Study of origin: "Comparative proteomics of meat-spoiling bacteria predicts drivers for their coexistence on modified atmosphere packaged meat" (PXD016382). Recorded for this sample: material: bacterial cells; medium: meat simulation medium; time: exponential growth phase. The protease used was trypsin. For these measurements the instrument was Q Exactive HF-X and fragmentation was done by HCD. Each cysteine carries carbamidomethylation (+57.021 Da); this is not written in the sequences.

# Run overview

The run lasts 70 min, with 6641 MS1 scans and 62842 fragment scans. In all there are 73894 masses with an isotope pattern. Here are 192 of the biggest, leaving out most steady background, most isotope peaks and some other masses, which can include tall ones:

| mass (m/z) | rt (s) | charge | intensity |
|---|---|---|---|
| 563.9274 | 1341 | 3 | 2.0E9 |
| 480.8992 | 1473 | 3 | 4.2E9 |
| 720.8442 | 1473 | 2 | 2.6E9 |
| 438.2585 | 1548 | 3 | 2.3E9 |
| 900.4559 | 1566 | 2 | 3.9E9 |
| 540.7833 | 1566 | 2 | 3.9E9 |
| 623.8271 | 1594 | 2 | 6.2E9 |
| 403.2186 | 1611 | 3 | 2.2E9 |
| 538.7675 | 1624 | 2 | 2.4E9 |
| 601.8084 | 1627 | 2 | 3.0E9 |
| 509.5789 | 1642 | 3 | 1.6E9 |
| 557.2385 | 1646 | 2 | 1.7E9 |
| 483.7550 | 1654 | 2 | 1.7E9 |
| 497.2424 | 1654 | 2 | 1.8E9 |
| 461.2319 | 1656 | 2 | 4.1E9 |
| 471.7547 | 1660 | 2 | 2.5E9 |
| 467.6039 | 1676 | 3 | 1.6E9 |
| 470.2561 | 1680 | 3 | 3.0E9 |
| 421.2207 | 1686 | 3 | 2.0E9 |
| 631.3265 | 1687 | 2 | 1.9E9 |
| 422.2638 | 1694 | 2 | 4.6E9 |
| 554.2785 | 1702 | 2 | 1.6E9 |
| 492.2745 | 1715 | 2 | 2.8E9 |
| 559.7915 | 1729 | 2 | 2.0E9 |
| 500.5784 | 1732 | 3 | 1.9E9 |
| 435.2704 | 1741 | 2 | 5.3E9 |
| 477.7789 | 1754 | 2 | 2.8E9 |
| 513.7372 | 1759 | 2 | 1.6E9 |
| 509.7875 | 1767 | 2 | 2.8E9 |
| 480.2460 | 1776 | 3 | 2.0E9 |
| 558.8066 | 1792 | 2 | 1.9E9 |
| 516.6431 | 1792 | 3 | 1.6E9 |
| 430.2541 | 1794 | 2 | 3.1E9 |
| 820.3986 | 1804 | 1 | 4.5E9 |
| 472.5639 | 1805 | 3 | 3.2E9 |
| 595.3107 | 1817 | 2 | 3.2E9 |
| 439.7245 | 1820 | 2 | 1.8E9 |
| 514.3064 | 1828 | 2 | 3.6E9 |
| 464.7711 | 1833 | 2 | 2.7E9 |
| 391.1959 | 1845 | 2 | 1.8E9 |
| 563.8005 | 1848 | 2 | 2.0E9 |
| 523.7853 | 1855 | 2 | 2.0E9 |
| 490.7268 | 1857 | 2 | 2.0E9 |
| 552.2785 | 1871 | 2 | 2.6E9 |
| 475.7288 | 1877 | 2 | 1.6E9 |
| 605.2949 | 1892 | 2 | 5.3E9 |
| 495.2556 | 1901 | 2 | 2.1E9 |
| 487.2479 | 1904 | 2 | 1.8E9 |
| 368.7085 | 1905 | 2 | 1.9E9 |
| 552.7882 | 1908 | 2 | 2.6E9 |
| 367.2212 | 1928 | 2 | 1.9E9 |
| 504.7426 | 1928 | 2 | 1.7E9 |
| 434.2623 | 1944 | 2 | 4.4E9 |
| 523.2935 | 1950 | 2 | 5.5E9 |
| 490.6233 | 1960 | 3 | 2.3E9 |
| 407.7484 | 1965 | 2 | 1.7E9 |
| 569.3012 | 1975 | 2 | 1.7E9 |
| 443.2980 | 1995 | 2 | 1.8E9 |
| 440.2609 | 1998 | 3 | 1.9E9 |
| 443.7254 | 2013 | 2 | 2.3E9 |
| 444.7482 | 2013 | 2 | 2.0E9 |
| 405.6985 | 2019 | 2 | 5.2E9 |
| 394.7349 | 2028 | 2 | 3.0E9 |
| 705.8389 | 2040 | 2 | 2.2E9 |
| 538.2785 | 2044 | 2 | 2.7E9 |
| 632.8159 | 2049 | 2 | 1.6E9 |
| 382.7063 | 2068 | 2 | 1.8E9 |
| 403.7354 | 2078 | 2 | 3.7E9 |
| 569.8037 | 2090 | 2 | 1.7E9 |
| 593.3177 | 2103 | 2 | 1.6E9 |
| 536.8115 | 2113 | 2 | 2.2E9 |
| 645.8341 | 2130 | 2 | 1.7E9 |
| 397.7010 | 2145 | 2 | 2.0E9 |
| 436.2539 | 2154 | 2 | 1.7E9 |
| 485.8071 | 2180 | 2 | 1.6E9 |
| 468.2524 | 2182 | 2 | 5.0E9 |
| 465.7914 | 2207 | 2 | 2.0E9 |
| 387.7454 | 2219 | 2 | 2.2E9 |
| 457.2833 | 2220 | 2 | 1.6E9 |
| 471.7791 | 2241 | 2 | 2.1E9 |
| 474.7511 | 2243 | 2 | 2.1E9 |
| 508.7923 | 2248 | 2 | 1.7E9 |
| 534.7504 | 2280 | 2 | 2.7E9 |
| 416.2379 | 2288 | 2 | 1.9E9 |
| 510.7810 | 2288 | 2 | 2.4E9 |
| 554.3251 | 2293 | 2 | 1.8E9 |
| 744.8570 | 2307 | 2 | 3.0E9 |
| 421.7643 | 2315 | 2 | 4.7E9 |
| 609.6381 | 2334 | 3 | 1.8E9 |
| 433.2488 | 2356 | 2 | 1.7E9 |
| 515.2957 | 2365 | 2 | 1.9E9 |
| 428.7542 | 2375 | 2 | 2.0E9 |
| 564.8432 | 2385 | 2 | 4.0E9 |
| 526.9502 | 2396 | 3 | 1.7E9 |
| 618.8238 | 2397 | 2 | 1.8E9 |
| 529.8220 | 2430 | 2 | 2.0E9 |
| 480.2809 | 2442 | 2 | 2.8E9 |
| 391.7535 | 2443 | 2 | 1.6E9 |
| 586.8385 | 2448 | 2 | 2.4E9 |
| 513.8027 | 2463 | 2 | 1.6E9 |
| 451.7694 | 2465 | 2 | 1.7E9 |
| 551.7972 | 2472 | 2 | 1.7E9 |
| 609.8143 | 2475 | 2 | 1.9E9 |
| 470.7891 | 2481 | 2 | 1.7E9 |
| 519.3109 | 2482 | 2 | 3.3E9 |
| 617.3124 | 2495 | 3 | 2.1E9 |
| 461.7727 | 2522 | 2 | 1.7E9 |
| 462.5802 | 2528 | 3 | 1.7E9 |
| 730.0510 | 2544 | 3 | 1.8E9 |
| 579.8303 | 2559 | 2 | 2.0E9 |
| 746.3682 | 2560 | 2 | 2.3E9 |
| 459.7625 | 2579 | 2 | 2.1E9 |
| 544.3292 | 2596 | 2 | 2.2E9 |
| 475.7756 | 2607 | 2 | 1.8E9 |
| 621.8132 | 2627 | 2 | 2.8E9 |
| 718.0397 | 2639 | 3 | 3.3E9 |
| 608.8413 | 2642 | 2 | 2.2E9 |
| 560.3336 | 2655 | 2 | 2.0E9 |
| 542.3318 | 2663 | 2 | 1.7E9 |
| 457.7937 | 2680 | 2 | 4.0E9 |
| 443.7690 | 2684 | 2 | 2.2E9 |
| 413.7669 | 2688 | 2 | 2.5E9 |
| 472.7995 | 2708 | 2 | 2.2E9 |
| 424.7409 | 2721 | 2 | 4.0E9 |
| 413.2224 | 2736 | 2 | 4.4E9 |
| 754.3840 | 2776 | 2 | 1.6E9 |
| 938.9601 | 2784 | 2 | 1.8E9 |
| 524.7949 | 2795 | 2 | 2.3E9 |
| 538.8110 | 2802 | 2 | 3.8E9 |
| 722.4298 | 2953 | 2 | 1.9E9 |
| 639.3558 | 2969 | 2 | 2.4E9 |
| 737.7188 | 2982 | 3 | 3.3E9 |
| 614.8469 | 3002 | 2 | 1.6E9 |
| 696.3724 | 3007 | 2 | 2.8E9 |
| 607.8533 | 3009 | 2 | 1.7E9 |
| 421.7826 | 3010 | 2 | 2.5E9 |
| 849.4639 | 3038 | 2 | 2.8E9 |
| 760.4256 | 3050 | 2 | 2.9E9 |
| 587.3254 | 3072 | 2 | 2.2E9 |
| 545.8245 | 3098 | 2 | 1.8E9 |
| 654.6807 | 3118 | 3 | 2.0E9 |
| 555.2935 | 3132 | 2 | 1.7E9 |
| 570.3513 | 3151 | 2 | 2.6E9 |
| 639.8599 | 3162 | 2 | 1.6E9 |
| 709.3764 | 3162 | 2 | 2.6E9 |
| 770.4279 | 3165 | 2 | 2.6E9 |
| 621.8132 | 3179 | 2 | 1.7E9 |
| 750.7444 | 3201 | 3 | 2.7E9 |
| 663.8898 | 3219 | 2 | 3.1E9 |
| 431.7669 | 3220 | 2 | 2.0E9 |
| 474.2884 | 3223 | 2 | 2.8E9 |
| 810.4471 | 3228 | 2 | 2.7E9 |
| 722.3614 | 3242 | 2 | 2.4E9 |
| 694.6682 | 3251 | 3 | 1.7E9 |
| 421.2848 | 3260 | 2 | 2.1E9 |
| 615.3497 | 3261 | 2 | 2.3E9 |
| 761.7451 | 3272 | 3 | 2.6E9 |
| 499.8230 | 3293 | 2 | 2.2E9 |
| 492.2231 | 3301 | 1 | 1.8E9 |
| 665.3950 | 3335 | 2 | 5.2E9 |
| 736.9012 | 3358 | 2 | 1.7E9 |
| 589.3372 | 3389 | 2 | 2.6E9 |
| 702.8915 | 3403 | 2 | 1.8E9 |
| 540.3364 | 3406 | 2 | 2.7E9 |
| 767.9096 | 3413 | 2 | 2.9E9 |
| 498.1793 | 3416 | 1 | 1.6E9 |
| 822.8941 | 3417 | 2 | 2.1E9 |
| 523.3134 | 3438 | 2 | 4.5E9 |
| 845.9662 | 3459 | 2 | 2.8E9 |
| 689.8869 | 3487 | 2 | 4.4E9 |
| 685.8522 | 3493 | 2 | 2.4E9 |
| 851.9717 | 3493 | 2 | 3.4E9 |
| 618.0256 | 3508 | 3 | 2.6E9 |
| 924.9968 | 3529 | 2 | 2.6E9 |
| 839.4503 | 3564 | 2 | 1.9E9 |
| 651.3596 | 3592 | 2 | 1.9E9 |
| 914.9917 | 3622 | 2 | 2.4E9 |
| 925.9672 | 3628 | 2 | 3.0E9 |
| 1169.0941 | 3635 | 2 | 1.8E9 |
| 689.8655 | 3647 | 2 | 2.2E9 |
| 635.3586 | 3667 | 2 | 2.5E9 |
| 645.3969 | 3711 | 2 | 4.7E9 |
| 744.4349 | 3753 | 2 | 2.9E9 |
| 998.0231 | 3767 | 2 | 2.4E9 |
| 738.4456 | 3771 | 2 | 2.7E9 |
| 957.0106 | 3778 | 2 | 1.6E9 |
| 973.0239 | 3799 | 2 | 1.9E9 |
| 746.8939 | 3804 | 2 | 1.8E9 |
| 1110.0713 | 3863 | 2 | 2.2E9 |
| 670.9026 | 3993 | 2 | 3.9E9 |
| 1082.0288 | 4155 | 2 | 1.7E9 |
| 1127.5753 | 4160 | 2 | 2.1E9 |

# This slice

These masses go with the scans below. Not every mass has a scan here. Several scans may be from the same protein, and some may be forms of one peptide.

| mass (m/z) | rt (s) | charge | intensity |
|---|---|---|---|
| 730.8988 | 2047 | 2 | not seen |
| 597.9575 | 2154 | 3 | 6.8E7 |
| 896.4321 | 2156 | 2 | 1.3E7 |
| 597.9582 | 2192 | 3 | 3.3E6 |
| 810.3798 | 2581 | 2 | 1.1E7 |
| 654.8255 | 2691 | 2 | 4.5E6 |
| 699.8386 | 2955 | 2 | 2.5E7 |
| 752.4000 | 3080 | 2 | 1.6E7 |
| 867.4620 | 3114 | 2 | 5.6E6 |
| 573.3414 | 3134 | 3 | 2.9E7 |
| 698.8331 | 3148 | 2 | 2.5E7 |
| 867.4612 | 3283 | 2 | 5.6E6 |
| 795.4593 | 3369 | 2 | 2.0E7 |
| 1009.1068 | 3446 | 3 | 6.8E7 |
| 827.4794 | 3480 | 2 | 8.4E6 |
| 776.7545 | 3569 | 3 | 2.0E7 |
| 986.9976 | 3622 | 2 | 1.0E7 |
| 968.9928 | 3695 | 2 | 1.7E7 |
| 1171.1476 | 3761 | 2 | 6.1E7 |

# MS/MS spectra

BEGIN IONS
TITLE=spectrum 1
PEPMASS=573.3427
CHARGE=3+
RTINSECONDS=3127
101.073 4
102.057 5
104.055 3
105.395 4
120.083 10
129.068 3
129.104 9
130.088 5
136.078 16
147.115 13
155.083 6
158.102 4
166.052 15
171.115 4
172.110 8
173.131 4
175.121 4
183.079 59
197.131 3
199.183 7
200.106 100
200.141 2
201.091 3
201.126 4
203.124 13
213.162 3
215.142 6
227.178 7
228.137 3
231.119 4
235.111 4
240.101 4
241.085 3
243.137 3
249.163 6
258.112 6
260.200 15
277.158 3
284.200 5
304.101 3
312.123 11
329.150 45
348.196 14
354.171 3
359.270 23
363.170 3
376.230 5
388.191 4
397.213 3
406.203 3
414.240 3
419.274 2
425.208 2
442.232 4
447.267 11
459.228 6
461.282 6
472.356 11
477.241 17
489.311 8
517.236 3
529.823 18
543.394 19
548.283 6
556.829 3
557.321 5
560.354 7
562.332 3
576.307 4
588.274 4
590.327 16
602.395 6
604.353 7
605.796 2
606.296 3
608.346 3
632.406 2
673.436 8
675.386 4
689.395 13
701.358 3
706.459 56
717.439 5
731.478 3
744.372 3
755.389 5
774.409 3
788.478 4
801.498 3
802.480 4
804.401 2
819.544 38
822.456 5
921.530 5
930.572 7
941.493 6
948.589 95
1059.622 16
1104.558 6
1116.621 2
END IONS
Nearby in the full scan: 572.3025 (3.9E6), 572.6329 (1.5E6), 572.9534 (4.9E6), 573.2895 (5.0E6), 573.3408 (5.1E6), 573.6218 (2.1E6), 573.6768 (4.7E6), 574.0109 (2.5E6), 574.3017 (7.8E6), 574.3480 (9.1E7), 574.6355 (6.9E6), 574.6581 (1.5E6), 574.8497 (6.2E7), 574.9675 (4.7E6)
Possible sequences: unknown

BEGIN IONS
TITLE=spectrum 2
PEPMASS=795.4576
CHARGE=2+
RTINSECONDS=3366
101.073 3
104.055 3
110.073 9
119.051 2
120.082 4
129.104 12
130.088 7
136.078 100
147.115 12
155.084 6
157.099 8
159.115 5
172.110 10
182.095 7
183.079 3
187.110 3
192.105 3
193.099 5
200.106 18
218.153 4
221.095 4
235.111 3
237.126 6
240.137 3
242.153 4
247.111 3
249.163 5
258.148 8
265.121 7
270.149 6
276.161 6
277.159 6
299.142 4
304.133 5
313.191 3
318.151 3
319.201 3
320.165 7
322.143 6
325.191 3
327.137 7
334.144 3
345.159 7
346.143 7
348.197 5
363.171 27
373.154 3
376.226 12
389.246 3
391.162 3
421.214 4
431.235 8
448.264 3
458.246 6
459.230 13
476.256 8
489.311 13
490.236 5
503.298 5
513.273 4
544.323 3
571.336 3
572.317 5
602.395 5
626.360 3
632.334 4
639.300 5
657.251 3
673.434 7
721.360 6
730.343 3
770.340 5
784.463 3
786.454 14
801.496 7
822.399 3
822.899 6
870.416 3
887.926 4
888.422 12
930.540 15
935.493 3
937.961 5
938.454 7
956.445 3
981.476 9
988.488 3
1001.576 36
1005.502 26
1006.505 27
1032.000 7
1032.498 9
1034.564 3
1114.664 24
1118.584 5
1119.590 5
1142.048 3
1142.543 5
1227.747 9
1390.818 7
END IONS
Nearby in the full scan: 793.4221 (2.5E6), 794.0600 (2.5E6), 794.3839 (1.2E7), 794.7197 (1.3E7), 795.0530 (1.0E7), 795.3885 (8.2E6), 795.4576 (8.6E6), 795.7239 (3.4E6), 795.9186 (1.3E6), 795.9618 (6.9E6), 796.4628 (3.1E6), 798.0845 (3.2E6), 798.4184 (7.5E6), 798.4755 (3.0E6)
Possible sequences:
1) QAYLLAEQAILGTAK: 0.99
From: Pyrroline-5-carboxylate reductase (proC, A0AAW9JUV1)
Ions assigned: y1 (147.115); y2 (218.153); y3 (319.201); y4 (376.226); y5 (489.311); y6 (602.395); y7 (673.434); y8 (801.496); y9 (930.540); y10 (1001.576); y11 (1114.664); y12 (1227.747); y13 (1390.818); b2 (200.106); b3 (363.171); b4 (476.256); y1-18 (129.104); y1-17 (130.088); y8-17 (784.463); b2-18 (182.095); b2-17 (183.079); b3-18 (345.159); b3-17 (346.143); b4-18 (458.246); b4-17 (459.230); b5-18 (571.336); b5-17 (572.317); a1 (101.073); a2 (172.110); a4 (448.264); prec-18^2 (786.454); AY internal (235.111); YL-28 internal (249.163); YL internal (277.159); QAI internal (313.191); AYL internal (348.197); imm. Y (136.078)

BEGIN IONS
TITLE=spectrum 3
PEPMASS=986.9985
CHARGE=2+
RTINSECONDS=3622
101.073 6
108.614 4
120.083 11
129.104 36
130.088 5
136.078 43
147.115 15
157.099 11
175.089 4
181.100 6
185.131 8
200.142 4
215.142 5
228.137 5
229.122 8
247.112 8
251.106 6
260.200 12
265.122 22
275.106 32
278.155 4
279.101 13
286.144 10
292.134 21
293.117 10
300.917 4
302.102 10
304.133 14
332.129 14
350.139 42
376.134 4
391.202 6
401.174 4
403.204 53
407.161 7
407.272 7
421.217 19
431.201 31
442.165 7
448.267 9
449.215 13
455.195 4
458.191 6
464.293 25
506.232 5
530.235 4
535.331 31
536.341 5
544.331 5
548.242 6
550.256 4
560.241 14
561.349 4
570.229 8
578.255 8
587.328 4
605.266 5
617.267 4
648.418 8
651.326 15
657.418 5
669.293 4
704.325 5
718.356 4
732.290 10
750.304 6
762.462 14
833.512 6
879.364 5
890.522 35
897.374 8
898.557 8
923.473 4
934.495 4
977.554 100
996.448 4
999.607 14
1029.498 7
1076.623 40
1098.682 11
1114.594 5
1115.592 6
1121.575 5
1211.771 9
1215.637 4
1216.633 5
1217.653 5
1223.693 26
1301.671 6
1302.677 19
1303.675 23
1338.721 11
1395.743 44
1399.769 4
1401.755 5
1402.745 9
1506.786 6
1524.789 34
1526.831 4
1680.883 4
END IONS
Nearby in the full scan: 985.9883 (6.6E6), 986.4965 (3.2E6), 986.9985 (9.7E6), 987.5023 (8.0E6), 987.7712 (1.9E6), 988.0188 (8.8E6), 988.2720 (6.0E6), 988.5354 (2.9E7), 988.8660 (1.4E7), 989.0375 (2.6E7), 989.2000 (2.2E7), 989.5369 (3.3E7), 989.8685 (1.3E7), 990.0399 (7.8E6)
Possible sequences:
1) EYGVEGDFVSGANIAGFLK: 0.99
From: Glutamate dehydrogenase (gdhA, A0AAW9K6Q1)
Ions assigned: y1 (147.115); y2 (260.200); y3 (407.272); y4 (464.293); y5 (535.331); y6 (648.418); y7 (762.462); y9 (890.522); y10 (977.554); y11 (1076.623); y12 (1223.693); y13 (1338.721); y14 (1395.743); y15 (1524.789); y17 (1680.883); b2 (293.117); b3 (350.139); b5 (578.255); b7 (750.304); b8 (897.374); b9 (996.448); y1-18 (129.104); y1-17 (130.088); y15-18 (1506.786); b2-18 (275.106); b3-18 (332.129); b4-18 (431.201); b5-18 (560.241); b6-18 (617.267); b7-18 (732.290); b8-18 (879.364); a2 (265.122); a5 (550.256); GV internal (157.099); IA internal (185.131); NI-28 internal (200.142); NI internal (228.137); VE internal (229.122); GVE internal (286.144); EGD internal (302.102); FVSG internal (391.202); VEGD internal (401.174); imm. F (120.083); imm. Y (136.078)

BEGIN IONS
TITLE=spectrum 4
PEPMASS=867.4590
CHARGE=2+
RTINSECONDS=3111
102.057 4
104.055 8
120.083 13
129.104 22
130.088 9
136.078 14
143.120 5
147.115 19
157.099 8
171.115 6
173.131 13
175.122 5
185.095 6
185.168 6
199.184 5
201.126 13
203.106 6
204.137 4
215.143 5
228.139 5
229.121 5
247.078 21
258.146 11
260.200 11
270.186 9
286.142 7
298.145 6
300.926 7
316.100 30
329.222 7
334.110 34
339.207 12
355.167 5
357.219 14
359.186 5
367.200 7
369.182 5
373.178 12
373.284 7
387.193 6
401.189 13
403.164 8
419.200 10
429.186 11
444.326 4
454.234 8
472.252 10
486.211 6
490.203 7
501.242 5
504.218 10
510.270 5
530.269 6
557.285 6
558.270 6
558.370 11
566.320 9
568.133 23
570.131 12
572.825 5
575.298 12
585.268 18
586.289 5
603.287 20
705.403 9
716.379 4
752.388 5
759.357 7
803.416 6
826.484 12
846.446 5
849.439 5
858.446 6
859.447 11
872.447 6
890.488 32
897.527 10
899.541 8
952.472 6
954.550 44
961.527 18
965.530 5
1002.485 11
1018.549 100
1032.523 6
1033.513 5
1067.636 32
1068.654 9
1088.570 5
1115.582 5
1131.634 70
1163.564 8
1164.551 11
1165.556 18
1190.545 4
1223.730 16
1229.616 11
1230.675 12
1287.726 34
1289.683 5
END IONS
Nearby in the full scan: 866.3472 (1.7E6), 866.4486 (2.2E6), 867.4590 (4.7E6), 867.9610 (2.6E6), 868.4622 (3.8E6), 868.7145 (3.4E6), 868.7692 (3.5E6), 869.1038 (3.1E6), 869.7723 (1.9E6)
Possible sequences:
1) MDSIGVIGAGQM[Oxidation]GGALLK: 0.99
From: Pyrroline-5-carboxylate reductase (proC, A0AAW9JUV1)
Ions assigned: y1 (147.115); y2 (260.200); y3 (373.284); y4 (444.326); y6 (558.370); y7 (705.403); y9 (890.488); y10 (961.527); y11 (1018.549); y12 (1131.634); y12^2 (566.320); y14 (1287.726); b2 (247.078); b3 (334.110); b5 (504.218); b6 (603.287); b7 (716.379); y1-18 (129.104); y1-17 (130.088); y9-64 (826.484); y10-64 (897.527); y11-64 (954.550); y12-64 (1067.636); y14-64 (1223.730); b3-18 (316.100); b4-18 (429.186); b5-18 (486.211); a6 (575.298); IG-28 internal (143.120); GV internal (157.099); IG internal (171.115); SI-28 internal (173.131); SI internal (201.126); SIG internal (258.146); IGV internal (270.186); SIGV internal (357.219); DSIG internal (373.178); imm. M (104.055)

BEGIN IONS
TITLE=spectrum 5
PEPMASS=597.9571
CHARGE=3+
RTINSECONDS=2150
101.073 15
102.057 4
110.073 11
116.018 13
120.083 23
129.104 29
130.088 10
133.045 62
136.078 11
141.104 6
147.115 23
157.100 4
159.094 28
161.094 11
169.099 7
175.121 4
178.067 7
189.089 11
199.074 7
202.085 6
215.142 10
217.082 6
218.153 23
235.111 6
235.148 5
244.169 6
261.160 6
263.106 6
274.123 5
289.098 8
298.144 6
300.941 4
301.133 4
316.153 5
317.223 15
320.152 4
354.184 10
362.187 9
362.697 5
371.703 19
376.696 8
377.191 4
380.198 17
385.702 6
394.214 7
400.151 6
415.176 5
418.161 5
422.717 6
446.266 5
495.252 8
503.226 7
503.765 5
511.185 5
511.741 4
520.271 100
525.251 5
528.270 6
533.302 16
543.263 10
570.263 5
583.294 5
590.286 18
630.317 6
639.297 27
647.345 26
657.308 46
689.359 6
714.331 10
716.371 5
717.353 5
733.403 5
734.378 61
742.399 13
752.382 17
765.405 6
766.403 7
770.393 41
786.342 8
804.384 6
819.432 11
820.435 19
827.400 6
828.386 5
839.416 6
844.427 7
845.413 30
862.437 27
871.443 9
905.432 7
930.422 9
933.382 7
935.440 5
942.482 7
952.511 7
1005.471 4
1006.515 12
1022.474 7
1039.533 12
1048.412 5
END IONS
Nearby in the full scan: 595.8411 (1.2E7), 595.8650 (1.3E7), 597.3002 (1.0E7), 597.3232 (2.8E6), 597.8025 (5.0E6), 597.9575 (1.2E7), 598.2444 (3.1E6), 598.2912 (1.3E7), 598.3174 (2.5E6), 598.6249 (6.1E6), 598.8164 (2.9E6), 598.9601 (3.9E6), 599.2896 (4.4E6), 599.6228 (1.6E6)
Possible sequences:
1) ELHYNLCQSNSEVAK: 0.99
From: Pyrroline-5-carboxylate reductase (proC, A0AAW9JUV1)
Ions assigned: y1 (147.115); y2 (218.153); y3 (317.223); y4 (446.266); y5 (533.302); y6 (647.345); y7 (734.378); y8 (862.437); y9 (1022.474); y9^2 (511.741); b3 (380.198); b4 (543.263); b5 (657.308); b6 (770.393); b6^2 (385.702); b7 (930.422); y1-18 (129.104); y1-17 (130.088); y6-17 (630.317); y7-18 (716.371); y7-17 (717.353); y8-18 (844.427); y8-17 (845.413); y8-18^2 (422.717); y9-17^2 (503.226); b3-18 (362.187); b4-18 (525.251); b5-18 (639.297); b5-18^2 (320.152); b6-18 (752.382); b6-18^2 (376.696); b6-17^2 (377.191); a1 (102.057); a2 (215.142); a6 (742.399); SN internal (202.085); CQ internal (289.098); SEV-18 internal (298.144); HY internal (301.133); SEV internal (316.153); HYN internal (415.176); SNSE internal (418.161); imm. Q (101.073); imm. H (110.073); imm. C(cam) (133.045); imm. Y (136.078)

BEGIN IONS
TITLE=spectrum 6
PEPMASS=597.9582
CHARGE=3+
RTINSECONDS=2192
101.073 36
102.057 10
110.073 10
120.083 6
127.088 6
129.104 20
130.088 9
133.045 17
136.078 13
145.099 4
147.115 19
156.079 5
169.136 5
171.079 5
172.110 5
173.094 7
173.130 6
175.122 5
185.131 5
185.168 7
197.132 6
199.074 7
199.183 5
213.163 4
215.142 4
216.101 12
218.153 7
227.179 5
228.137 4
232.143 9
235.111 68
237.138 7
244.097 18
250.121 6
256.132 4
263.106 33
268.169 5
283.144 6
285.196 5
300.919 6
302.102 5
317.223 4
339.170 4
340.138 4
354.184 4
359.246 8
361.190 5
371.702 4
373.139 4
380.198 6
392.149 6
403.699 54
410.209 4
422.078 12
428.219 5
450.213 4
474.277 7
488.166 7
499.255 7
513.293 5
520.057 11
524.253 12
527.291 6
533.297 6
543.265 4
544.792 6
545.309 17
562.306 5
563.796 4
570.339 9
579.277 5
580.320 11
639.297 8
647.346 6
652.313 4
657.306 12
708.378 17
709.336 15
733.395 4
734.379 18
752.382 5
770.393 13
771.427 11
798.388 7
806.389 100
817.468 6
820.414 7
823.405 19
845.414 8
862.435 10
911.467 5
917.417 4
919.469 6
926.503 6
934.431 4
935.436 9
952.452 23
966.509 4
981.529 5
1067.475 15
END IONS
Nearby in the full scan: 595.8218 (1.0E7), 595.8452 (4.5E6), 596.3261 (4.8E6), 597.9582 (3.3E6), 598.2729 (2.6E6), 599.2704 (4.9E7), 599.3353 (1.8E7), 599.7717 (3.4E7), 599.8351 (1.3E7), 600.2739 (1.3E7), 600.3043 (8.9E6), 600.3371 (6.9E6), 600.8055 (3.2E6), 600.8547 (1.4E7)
Same precursor as scan 5. Shared peaks include scan 5's b6, y1, y2, y3, y5, y6, y7 and y8.
Possible sequences:
1) ELHYNLCQSNSEVAK: 0.99
From: Pyrroline-5-carboxylate reductase (proC, A0AAW9JUV1)
Ions assigned: y1 (147.115); y2 (218.153); y3 (317.223); y5 (533.297); y6 (647.346); y7 (734.379); y8 (862.435); b3 (380.198); b4 (543.265); b5 (657.306); b6 (770.393); y1-18 (129.104); y1-17 (130.088); y8-17 (845.414); y14-17^2 (823.405); b5-18 (639.297); b6-18 (752.382); a1 (102.057); a2 (215.142); imm. Q (101.073); imm. H (110.073); imm. C(cam) (133.045); imm. Y (136.078)

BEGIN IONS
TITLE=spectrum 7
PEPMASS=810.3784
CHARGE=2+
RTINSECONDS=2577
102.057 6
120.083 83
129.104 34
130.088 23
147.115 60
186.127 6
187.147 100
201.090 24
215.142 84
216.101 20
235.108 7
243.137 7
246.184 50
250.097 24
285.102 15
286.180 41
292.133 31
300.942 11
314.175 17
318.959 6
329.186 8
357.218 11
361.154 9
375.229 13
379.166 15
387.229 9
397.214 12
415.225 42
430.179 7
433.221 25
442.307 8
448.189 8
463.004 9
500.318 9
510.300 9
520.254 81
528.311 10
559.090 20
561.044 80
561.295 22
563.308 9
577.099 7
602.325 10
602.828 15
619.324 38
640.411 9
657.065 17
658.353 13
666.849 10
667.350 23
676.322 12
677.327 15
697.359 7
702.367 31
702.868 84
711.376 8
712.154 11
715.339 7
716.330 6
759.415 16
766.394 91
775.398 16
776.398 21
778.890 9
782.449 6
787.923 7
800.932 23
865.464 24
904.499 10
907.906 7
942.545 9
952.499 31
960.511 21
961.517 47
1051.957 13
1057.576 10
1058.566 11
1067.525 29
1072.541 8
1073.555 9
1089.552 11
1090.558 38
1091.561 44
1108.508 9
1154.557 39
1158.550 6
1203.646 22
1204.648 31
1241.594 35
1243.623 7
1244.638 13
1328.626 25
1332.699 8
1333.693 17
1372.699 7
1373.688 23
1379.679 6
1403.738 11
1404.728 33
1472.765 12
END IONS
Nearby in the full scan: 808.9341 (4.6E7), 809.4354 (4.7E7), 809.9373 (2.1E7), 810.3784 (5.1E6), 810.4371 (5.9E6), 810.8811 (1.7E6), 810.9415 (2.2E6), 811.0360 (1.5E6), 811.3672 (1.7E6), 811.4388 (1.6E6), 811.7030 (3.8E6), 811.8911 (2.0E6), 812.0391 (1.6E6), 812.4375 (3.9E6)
Possible sequences:
1) SGFSSSDSVFVSGGSGR: 0.99
From: Pyrroline-5-carboxylate reductase (proC, A0AAW9JUV1)
Ions assigned: y5 (433.221); y6 (520.254); y7 (619.324); y8 (766.394); y9 (865.464); y10 (952.499); y11 (1067.525); y12 (1154.557); y13 (1241.594); y14 (1328.626); b3 (292.133); b4 (379.166); b4-18 (361.154); b5-18 (448.189); imm. F (120.083)

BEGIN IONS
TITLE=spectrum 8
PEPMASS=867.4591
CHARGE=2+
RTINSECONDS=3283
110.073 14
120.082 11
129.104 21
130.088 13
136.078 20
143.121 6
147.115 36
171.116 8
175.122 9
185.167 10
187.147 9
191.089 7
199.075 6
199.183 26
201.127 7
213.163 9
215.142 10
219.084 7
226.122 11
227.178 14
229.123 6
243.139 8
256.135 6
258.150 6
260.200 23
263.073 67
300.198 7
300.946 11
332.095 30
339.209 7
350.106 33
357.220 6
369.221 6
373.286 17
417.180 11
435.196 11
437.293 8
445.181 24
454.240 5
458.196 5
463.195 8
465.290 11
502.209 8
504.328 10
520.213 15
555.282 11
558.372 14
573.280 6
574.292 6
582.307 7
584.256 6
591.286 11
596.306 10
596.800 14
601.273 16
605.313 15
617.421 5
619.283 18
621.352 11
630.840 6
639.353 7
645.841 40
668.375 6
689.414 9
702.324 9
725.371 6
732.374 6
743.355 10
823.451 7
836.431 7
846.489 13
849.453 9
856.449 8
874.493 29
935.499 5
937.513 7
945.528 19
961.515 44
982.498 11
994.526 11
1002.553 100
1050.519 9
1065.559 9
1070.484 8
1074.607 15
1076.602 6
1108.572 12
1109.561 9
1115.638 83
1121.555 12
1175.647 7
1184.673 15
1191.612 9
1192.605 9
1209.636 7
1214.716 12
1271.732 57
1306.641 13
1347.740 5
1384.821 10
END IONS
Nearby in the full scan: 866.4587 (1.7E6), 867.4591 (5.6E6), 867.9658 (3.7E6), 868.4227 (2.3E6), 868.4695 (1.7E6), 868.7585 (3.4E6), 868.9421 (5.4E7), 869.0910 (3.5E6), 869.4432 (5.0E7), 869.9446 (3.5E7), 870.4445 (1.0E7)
The same precursor as scan 4, but 3 min later. A modification may sit on another residue here, which would move the fragments between the two sites. Recurring here: that scan's y1, y2, y3 and y6.
Possible sequences:
1) M[Oxidation]DSIGVIGAGQMGGALLK: 0.99
From: Pyrroline-5-carboxylate reductase (proC, A0AAW9JUV1)
Ions assigned: y1 (147.115); y2 (260.200); y3 (373.286); y6 (558.372); y7 (689.414); y9 (874.493); y10 (945.528); y11 (1002.553); y12 (1115.638); y13 (1214.716); y14 (1271.732); y15 (1384.821); b2 (263.073); b3 (350.106); b4 (463.195); b5 (520.213); b6 (619.283); b7 (732.374); y1-18 (129.104); y1-17 (130.088); b2-64 (199.075); b3-18 (332.095); b4-18 (445.181); b5-18 (502.209); b6-64 (555.282); b6-18 (601.273); b7-64 (668.375); a4 (435.196); a6 (591.286); IG-28 internal (143.121); IG internal (171.116); VI-28 internal (185.167); LL-28 internal (199.183); SI internal (201.127); VI internal (213.163); LL internal (227.178); SIG internal (258.150); SIGV internal (357.220)

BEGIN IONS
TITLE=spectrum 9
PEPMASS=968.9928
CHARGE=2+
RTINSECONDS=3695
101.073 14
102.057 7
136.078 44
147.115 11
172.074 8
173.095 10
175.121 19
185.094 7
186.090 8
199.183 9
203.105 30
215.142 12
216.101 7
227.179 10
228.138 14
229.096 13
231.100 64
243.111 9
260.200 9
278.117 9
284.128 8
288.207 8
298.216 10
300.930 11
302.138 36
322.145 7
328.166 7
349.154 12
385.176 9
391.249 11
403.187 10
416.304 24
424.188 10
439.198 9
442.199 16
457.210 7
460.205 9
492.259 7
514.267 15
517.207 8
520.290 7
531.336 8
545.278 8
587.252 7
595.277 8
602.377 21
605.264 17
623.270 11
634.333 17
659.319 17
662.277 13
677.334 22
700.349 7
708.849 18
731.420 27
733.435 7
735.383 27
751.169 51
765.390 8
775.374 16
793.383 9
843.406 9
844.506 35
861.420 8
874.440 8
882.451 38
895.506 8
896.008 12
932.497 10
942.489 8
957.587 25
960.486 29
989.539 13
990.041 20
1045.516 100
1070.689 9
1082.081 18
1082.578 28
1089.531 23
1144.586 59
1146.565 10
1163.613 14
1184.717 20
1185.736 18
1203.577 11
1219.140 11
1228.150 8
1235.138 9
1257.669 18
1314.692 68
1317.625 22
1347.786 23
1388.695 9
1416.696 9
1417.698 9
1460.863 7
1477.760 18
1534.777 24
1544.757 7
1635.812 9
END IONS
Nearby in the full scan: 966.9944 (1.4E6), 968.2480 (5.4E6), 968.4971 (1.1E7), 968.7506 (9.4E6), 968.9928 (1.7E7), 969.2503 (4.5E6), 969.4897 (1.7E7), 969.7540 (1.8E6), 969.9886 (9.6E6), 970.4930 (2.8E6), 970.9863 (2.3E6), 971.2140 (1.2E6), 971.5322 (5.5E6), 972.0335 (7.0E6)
Possible sequences:
1) TEATGYGLVYFTNEMLK: 0.90
From: Glutamate dehydrogenase (gdhA, A0AAW9K6Q1)
Ions assigned: y1 (147.115); y2 (260.200); y4 (520.290); y5 (634.333); y6 (735.383); y7 (882.451); y8 (1045.516); y9 (1144.586); y10 (1257.669); y11 (1314.692); y12 (1477.760); y13 (1534.777); b2 (231.100); b3 (302.138); b4 (403.187); b5 (460.205); b6 (623.270); b8 (793.383); b3-18 (284.128); b4-18 (385.176); b5-18 (442.199); b6-18 (605.264); b8-18 (775.374); b9-18 (874.440); a2 (203.105); a6 (595.277); a8 (765.390); AT internal (173.095); TN internal (216.101); GYG internal (278.117); TGY internal (322.145); imm. E (102.057); imm. Y (136.078)

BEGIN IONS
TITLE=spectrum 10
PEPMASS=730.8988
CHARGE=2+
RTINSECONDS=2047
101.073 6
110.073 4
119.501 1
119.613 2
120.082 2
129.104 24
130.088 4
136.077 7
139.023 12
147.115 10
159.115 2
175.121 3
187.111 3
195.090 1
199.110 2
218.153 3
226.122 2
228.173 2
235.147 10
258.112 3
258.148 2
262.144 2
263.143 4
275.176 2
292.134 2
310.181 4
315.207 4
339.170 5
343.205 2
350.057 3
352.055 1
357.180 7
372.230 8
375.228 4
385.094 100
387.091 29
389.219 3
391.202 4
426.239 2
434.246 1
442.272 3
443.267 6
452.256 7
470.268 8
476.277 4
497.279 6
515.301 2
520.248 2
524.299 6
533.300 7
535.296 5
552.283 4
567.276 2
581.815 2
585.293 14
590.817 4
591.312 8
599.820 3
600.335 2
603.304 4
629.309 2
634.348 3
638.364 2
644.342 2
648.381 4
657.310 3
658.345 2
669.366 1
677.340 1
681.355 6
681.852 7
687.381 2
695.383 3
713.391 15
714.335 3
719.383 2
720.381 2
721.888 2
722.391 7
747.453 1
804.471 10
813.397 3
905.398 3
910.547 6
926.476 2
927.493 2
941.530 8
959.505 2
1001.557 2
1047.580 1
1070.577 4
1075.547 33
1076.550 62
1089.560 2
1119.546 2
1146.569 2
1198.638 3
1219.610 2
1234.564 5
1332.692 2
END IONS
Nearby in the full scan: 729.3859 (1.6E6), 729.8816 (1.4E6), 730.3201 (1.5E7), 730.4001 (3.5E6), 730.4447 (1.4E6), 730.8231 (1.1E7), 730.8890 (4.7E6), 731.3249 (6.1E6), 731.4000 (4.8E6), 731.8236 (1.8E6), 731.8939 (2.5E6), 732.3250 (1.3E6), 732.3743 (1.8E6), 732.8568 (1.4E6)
Possible sequences:
1) VYQEHGVLYGPAK: 0.90
From: Glutamate dehydrogenase (gdhA, A0AAW9K6Q1)
Ions assigned: y1 (147.115); y2 (218.153); y3 (315.207); y4 (372.230); y5 (535.296); y6 (648.381); y7 (747.453); y8 (804.471); y9 (941.530); y10 (1070.577); y11 (1198.638); y11^2 (599.820); y12^2 (681.355); b2 (263.143); b3 (391.202); b4 (520.248); b5 (657.310); b6 (714.335); b7 (813.397); b8 (926.476); b9 (1089.560); b10 (1146.569); y1-18 (129.104); y1-17 (130.088); y11-18^2 (590.817); y11-17^2 (591.312); a2 (235.147); a5 (629.309); prec-18^2 (721.888); GPA internal (226.122); imm. Q (101.073); imm. H (110.073); imm. Y (136.077); y12^2 iso1 (681.852)

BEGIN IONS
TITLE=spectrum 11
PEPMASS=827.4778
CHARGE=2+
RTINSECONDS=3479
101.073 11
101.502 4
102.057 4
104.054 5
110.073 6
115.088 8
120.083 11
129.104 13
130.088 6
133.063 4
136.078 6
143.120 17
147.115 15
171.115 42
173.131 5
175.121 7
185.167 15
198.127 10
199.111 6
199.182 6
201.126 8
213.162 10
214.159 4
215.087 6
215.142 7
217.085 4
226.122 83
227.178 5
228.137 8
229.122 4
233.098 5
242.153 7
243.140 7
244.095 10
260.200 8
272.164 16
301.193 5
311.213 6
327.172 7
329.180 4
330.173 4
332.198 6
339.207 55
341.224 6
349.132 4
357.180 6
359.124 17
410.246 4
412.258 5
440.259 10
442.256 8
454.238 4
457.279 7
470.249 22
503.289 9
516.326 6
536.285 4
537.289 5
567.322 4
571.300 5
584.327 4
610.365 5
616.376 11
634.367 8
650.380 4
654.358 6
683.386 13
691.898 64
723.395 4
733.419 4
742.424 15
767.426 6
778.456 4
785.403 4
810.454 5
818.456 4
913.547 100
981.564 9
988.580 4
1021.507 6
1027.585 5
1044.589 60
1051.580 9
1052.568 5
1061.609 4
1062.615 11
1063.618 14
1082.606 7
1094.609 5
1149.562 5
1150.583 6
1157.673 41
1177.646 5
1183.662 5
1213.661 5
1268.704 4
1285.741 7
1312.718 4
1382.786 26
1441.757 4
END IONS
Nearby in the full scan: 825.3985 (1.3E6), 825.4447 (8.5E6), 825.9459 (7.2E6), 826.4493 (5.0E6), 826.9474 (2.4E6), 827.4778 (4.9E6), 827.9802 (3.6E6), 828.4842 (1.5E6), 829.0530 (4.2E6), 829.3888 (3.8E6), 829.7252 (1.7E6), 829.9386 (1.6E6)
Possible sequences:
1) AVTPQIMPTVLNEIK: 0.99
From: Pyrroline-5-carboxylate reductase (proC, A0AAW9JUV1)
Ions assigned: y1 (147.115); y2 (260.200); y4 (503.289); y5 (616.376); y8 (913.547); y8^2 (457.279); y9 (1044.589); y10 (1157.673); y11 (1285.741); y12 (1382.786); y12^2 (691.898); y13^2 (742.424); b2 (171.115); b3 (272.164); b6 (610.365); y1-18 (129.104); y1-17 (130.088); y11-17 (1268.704); y11-18^2 (634.367); y12-17^2 (683.386); y13-18^2 (733.419); b7-18 (723.395); a2 (143.120); VT-28 internal (173.131); VL-28 internal (185.167); PQ-28 internal (198.127); TP internal (199.111); VT internal (201.126); VL internal (213.162); QI-28 internal (214.159); PQ internal (226.122); LN internal (228.137); QI internal (242.153); NE internal (244.095); TPQ internal (327.172); PQI internal (339.207); LNE internal (357.180); TPQI internal (440.259); PQIM internal (470.249); PTVLNE internal (654.358); imm. Q (101.073); imm. E (102.057); imm. M (104.054)

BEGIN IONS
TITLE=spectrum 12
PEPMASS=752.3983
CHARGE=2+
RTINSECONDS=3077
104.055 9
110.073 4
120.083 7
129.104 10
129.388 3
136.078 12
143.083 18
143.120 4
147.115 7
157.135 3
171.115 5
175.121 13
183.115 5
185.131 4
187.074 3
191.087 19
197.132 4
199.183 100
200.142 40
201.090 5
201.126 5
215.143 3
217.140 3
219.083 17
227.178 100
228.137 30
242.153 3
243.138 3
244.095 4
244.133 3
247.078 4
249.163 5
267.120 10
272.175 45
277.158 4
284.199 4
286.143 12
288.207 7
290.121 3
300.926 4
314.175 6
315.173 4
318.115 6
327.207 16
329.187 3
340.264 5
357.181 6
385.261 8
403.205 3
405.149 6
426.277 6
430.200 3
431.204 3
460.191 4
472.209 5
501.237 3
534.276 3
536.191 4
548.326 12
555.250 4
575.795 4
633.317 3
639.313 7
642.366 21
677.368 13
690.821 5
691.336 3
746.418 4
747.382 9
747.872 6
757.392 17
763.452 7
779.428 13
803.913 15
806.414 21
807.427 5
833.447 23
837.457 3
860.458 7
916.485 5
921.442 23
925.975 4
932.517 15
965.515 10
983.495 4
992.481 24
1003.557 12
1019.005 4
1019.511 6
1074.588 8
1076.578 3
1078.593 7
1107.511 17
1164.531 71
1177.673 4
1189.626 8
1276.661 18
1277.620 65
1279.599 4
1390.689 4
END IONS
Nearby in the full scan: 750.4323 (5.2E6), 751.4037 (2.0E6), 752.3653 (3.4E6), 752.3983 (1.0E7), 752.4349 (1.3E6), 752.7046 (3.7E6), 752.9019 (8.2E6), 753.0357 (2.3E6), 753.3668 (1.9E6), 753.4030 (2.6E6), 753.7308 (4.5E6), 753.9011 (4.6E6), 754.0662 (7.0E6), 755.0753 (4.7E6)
Possible sequences:
1) ILLGDADEEYIPR: 0.99
From: Amino acid permease (RAK27_02705, A0AAW9JV97)
Ions assigned: y1 (175.121); y2 (272.175); y3 (385.261); y4 (548.326); y5 (677.368); y6 (806.414); y7 (921.442); y8 (992.481); y9 (1107.511); y10 (1164.531); y11 (1277.620); y11^2 (639.313); b2 (227.178); b3 (340.264); a2 (199.183); LG-28 internal (143.120); LG internal (171.115); DA internal (187.074); GDA internal (244.095); YI-28 internal (249.163); YI internal (277.158); LLG internal (284.199); LGD internal (286.143); LGDA internal (357.181); imm. Y (136.078)
Looks chimeric with: SMADMIIIDDYAHHPQEIR (3+), giving b2 (219.083); y2 (288.207); b3 (290.121); b4 (405.149); b5 (536.191); y5 (642.366); y6 (779.428); y7 (916.485)

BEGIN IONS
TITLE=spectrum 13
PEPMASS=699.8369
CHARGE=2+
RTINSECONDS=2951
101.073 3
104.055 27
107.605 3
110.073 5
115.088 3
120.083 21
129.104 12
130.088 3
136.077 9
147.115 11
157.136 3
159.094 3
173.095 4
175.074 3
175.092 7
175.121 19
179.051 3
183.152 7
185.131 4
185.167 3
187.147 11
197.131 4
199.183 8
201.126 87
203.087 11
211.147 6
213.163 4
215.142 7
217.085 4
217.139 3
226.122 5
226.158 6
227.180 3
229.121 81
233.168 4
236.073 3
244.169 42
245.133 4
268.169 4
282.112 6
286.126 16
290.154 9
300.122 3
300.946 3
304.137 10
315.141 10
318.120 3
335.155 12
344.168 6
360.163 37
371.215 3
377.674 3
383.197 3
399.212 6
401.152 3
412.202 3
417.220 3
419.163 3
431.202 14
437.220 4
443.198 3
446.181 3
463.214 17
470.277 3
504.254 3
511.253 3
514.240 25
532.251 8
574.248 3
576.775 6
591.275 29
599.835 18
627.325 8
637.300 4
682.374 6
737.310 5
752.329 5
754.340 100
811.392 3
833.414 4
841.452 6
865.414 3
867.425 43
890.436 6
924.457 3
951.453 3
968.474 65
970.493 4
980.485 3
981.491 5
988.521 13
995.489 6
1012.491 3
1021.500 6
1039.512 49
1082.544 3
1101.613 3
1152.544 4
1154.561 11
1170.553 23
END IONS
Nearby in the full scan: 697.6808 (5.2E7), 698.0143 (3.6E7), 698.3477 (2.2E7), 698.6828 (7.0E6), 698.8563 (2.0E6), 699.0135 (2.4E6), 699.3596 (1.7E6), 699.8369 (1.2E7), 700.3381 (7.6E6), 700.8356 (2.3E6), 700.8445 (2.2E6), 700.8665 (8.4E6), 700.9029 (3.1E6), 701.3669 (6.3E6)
Possible sequences:
1) DIMATIYQQCR: 0.99
From: Glutamate dehydrogenase (gdhA, A0AAW9K6Q1)
Ions assigned: y1 (175.121); y2 (335.155); y3 (463.214); y4 (591.275); y5 (754.340); y5^2 (377.674); y6 (867.425); y7 (968.474); y8 (1039.512); y9 (1170.553); b2 (229.121); b3 (360.163); b4 (431.202); b5 (532.251); y4-17 (574.248); y5-17 (737.310); y7-17 (951.453); y8-18 (1021.500); y8-18^2 (511.253); y9-18 (1152.544); y9-18^2 (576.775); b5-18 (514.240); b6-18 (627.325); a2 (201.126); a5 (504.254); AT internal (173.095); MA-28 internal (175.092); TI-28 internal (187.147); TI-18 internal (197.131); MA internal (203.087); TI internal (215.142); IM-28 internal (217.139); IM internal (245.133); MAT-18 internal (286.126); MAT internal (304.137); IMAT internal (417.220); imm. Q (101.073); imm. M (104.055); imm. Y (136.077)

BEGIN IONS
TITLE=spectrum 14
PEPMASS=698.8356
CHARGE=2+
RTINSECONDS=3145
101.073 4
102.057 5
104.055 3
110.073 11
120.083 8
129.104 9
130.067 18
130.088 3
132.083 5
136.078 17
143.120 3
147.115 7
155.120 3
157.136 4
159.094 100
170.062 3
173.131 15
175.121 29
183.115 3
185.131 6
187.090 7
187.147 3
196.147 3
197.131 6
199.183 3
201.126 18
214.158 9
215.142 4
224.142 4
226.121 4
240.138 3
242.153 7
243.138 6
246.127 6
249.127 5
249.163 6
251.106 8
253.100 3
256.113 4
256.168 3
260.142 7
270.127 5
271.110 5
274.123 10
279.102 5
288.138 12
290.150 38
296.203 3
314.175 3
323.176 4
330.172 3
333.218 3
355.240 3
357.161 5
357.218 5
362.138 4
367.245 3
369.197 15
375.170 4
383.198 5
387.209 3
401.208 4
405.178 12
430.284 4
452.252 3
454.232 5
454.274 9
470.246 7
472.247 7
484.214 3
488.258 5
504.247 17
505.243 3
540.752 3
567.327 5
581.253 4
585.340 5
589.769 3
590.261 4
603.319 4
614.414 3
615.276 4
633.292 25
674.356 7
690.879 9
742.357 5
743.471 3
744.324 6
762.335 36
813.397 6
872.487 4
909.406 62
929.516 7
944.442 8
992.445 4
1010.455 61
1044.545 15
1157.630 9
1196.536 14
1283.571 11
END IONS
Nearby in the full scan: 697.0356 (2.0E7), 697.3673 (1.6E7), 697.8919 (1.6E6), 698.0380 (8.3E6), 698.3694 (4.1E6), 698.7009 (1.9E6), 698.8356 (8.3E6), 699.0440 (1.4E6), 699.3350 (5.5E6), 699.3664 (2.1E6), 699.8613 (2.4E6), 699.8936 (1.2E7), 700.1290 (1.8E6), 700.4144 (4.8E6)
Possible sequences:
1) LSWTFEEVDDR: 0.99
From: Glutamate dehydrogenase (gdhA, A0AAW9K6Q1)
Ions assigned: y1 (175.121); y2 (290.150); y3 (405.178); y4 (504.247); y5 (633.292); y6 (762.335); y7 (909.406); y8 (1010.455); y9 (1196.536); y10 (1283.571); b2 (201.126); b3 (387.209); b4 (488.258); y5-18 (615.276); y6-18 (744.324); y8-18 (992.445); y9-18^2 (589.769); y9-17^2 (590.261); b2-18 (183.115); b3-18 (369.197); b4-18 (470.246); a2 (173.131); SW-28 internal (246.127); TF internal (249.127); SW-18 internal (256.113); WT-28 internal (260.142); WT-18 internal (270.127); SW internal (274.123); WT internal (288.138); SWT-18 internal (357.161); SWT internal (375.170); imm. E (102.057); imm. F (120.083); imm. W (159.094)

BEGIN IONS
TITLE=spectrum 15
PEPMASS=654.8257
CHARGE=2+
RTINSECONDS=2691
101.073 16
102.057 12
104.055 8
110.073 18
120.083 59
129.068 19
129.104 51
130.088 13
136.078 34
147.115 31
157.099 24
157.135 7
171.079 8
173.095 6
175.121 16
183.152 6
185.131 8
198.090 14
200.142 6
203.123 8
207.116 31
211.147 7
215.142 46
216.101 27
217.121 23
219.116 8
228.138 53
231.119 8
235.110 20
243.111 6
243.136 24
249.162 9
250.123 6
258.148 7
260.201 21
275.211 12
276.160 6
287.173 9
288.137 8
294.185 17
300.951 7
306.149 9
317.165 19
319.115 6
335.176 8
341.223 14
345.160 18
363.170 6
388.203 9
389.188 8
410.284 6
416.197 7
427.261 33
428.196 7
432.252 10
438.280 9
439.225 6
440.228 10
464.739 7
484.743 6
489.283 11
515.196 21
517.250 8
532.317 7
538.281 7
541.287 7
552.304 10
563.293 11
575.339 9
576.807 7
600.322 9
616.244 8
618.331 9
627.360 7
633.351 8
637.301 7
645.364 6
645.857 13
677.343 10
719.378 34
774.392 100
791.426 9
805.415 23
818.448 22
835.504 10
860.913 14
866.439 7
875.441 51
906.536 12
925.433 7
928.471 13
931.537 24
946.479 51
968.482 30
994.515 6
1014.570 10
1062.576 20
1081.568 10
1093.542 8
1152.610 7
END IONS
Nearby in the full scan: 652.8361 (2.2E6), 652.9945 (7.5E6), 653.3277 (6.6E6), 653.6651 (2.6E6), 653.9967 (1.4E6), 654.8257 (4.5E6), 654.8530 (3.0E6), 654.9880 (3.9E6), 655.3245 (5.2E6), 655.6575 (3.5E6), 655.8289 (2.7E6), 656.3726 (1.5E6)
Possible sequences:
1) GASFATPNMGDIK: 0.99
From: Amino acid permease (RAK27_02705, A0AAW9JV97)
Ions assigned: y1 (147.115); y2 (260.201); y4 (432.252); y5 (563.293); y6 (677.343); y7 (774.392); y8 (875.441); y9 (946.479); y10 (1093.542); b2 (129.068); b3 (216.101); b4 (363.170); y1-18 (129.104); y1-17 (130.088); y9-18 (928.471); y9-18^2 (464.739); b3-18 (198.090); b4-18 (345.160); b5-18 (416.197); b6-18 (517.250); a2 (101.073); a4 (335.176); ASF-18 internal (288.137); ASF internal (306.149); PNMGD internal (515.196); imm. M (104.055); imm. F (120.083)
Looks chimeric with: LENYDEHMLVTENSLR (3+), giving y1 (175.121); b2 (243.136); y4 (489.283); y5 (618.331); y6 (719.378); y7 (818.448); y8 (931.537); y9 (1062.576)

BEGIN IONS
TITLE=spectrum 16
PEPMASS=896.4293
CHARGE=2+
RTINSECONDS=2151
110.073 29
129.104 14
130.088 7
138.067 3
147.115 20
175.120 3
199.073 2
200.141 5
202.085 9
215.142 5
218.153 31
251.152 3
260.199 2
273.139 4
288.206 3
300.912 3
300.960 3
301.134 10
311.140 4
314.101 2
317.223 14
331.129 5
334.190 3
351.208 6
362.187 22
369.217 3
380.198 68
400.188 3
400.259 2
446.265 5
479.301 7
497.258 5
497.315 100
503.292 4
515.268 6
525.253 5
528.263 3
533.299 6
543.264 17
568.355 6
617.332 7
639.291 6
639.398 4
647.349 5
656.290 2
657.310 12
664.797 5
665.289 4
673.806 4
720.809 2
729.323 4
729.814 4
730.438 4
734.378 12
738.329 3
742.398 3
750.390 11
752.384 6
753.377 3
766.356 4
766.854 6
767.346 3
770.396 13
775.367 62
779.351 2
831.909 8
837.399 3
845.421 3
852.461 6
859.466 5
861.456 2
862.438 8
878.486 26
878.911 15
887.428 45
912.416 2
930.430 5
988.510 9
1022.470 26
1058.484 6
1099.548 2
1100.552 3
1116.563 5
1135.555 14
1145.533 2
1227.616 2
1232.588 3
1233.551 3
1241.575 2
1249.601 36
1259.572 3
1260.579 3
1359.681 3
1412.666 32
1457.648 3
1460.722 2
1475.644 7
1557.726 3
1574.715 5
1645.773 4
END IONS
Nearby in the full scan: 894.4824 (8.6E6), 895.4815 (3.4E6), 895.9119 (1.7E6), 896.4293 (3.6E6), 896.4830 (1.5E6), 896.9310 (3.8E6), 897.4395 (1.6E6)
The same neutral mass as scan 5, at another charge and at about the same time. The peaks in common include that scan's y2, y3, y4, y5, y6, y7, y8 and y9.
Possible sequences:
1) ELHYNLCQSNSEVAK: 0.99
From: Pyrroline-5-carboxylate reductase (proC, A0AAW9JUV1)
Ions assigned: y1 (147.115); y2 (218.153); y3 (317.223); y4 (446.265); y5 (533.299); y6 (647.349); y7 (734.378); y8 (862.438); y9 (1022.470); y10 (1135.555); y11 (1249.601); y12 (1412.666); y13^2 (775.367); y14^2 (831.909); b3 (380.198); b4 (543.264); b5 (657.310); b6 (770.396); b7 (930.430); b8 (1058.484); b10 (1259.572); b11^2 (673.806); b12 (1475.644); b12^2 (738.329); b13 (1574.715); y1-18 (129.104); y1-17 (130.088); y2-18 (200.141); y13-18^2 (766.356); y13-17^2 (766.854); y14-17 (1645.773); b3-18 (362.187); b4-18 (525.253); b5-18 (639.291); b6-18 (752.384); b7-18 (912.416); b11-18^2 (664.797); b11-17^2 (665.289); b12-18^2 (729.323); b12-17^2 (729.814); b13-17^2 (779.351); a2 (215.142); a4 (515.268); a6 (742.398); prec-18^2 (887.428); SN internal (202.085); LH internal (251.152); HY-28 internal (273.139); HY internal (301.134); NSE internal (331.129); LHYN internal (528.263); imm. H (110.073); b10 iso1 (1260.579)

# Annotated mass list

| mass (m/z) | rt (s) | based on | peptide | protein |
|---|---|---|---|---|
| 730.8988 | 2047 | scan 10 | VYQEHGVLYGPAK | gdhA |
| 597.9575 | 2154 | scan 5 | ELHYNLCQSNSEVAK | proC |
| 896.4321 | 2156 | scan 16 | ELHYNLCQSNSEVAK | proC |
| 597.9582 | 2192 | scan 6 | ELHYNLCQSNSEVAK | proC |
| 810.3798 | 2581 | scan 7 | SGFSSSDSVFVSGGSGR | proC |
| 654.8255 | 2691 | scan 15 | GASFATPNMGDIK | Amino acid permease (A0AAW9JV97) |
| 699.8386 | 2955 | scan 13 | DIMATIYQQCR | gdhA |
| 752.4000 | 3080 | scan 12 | ILLGDADEEYIPR | Amino acid permease (A0AAW9JV97) |
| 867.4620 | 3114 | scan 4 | MDSIGVIGAGQM[Oxidation]GGALLK | proC |
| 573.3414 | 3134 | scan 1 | unlabelled | - |
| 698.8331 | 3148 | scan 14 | LSWTFEEVDDR | gdhA |
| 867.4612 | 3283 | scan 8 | M[Oxidation]DSIGVIGAGQMGGALLK | proC |
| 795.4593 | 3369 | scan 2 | QAYLLAEQAILGTAK | proC |
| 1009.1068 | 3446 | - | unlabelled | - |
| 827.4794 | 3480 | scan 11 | AVTPQIMPTVLNEIK | proC |
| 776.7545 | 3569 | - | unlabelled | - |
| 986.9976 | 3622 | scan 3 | EYGVEGDFVSGANIAGFLK | gdhA |
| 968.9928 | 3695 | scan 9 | TEATGYGLVYFTNEMLK | gdhA |
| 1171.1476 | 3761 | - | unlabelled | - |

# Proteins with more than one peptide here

- Scans 2, 4, 5, 6, 7, 8, 11 and 16: 5 peptides of Pyrroline-5-carboxylate reductase (proC, A0AAW9JUV1). These scans cover residues 7-24, 29-45, 53-67, 75-89 and 204-218 of its 267 residues.
- Scans 3, 9, 10, 13 and 14: 5 peptides of Glutamate dehydrogenase (gdhA, A0AAW9K6Q1). These scans cover residues 209-225, 358-370, 391-401, 404-414 and 419-437 of its 448 residues.
- Scans 12 and 15: 2 peptides of Amino acid permease (RAK27_02705, A0AAW9JV97). These scans cover residues 180-192 and 316-328 of its 478 residues.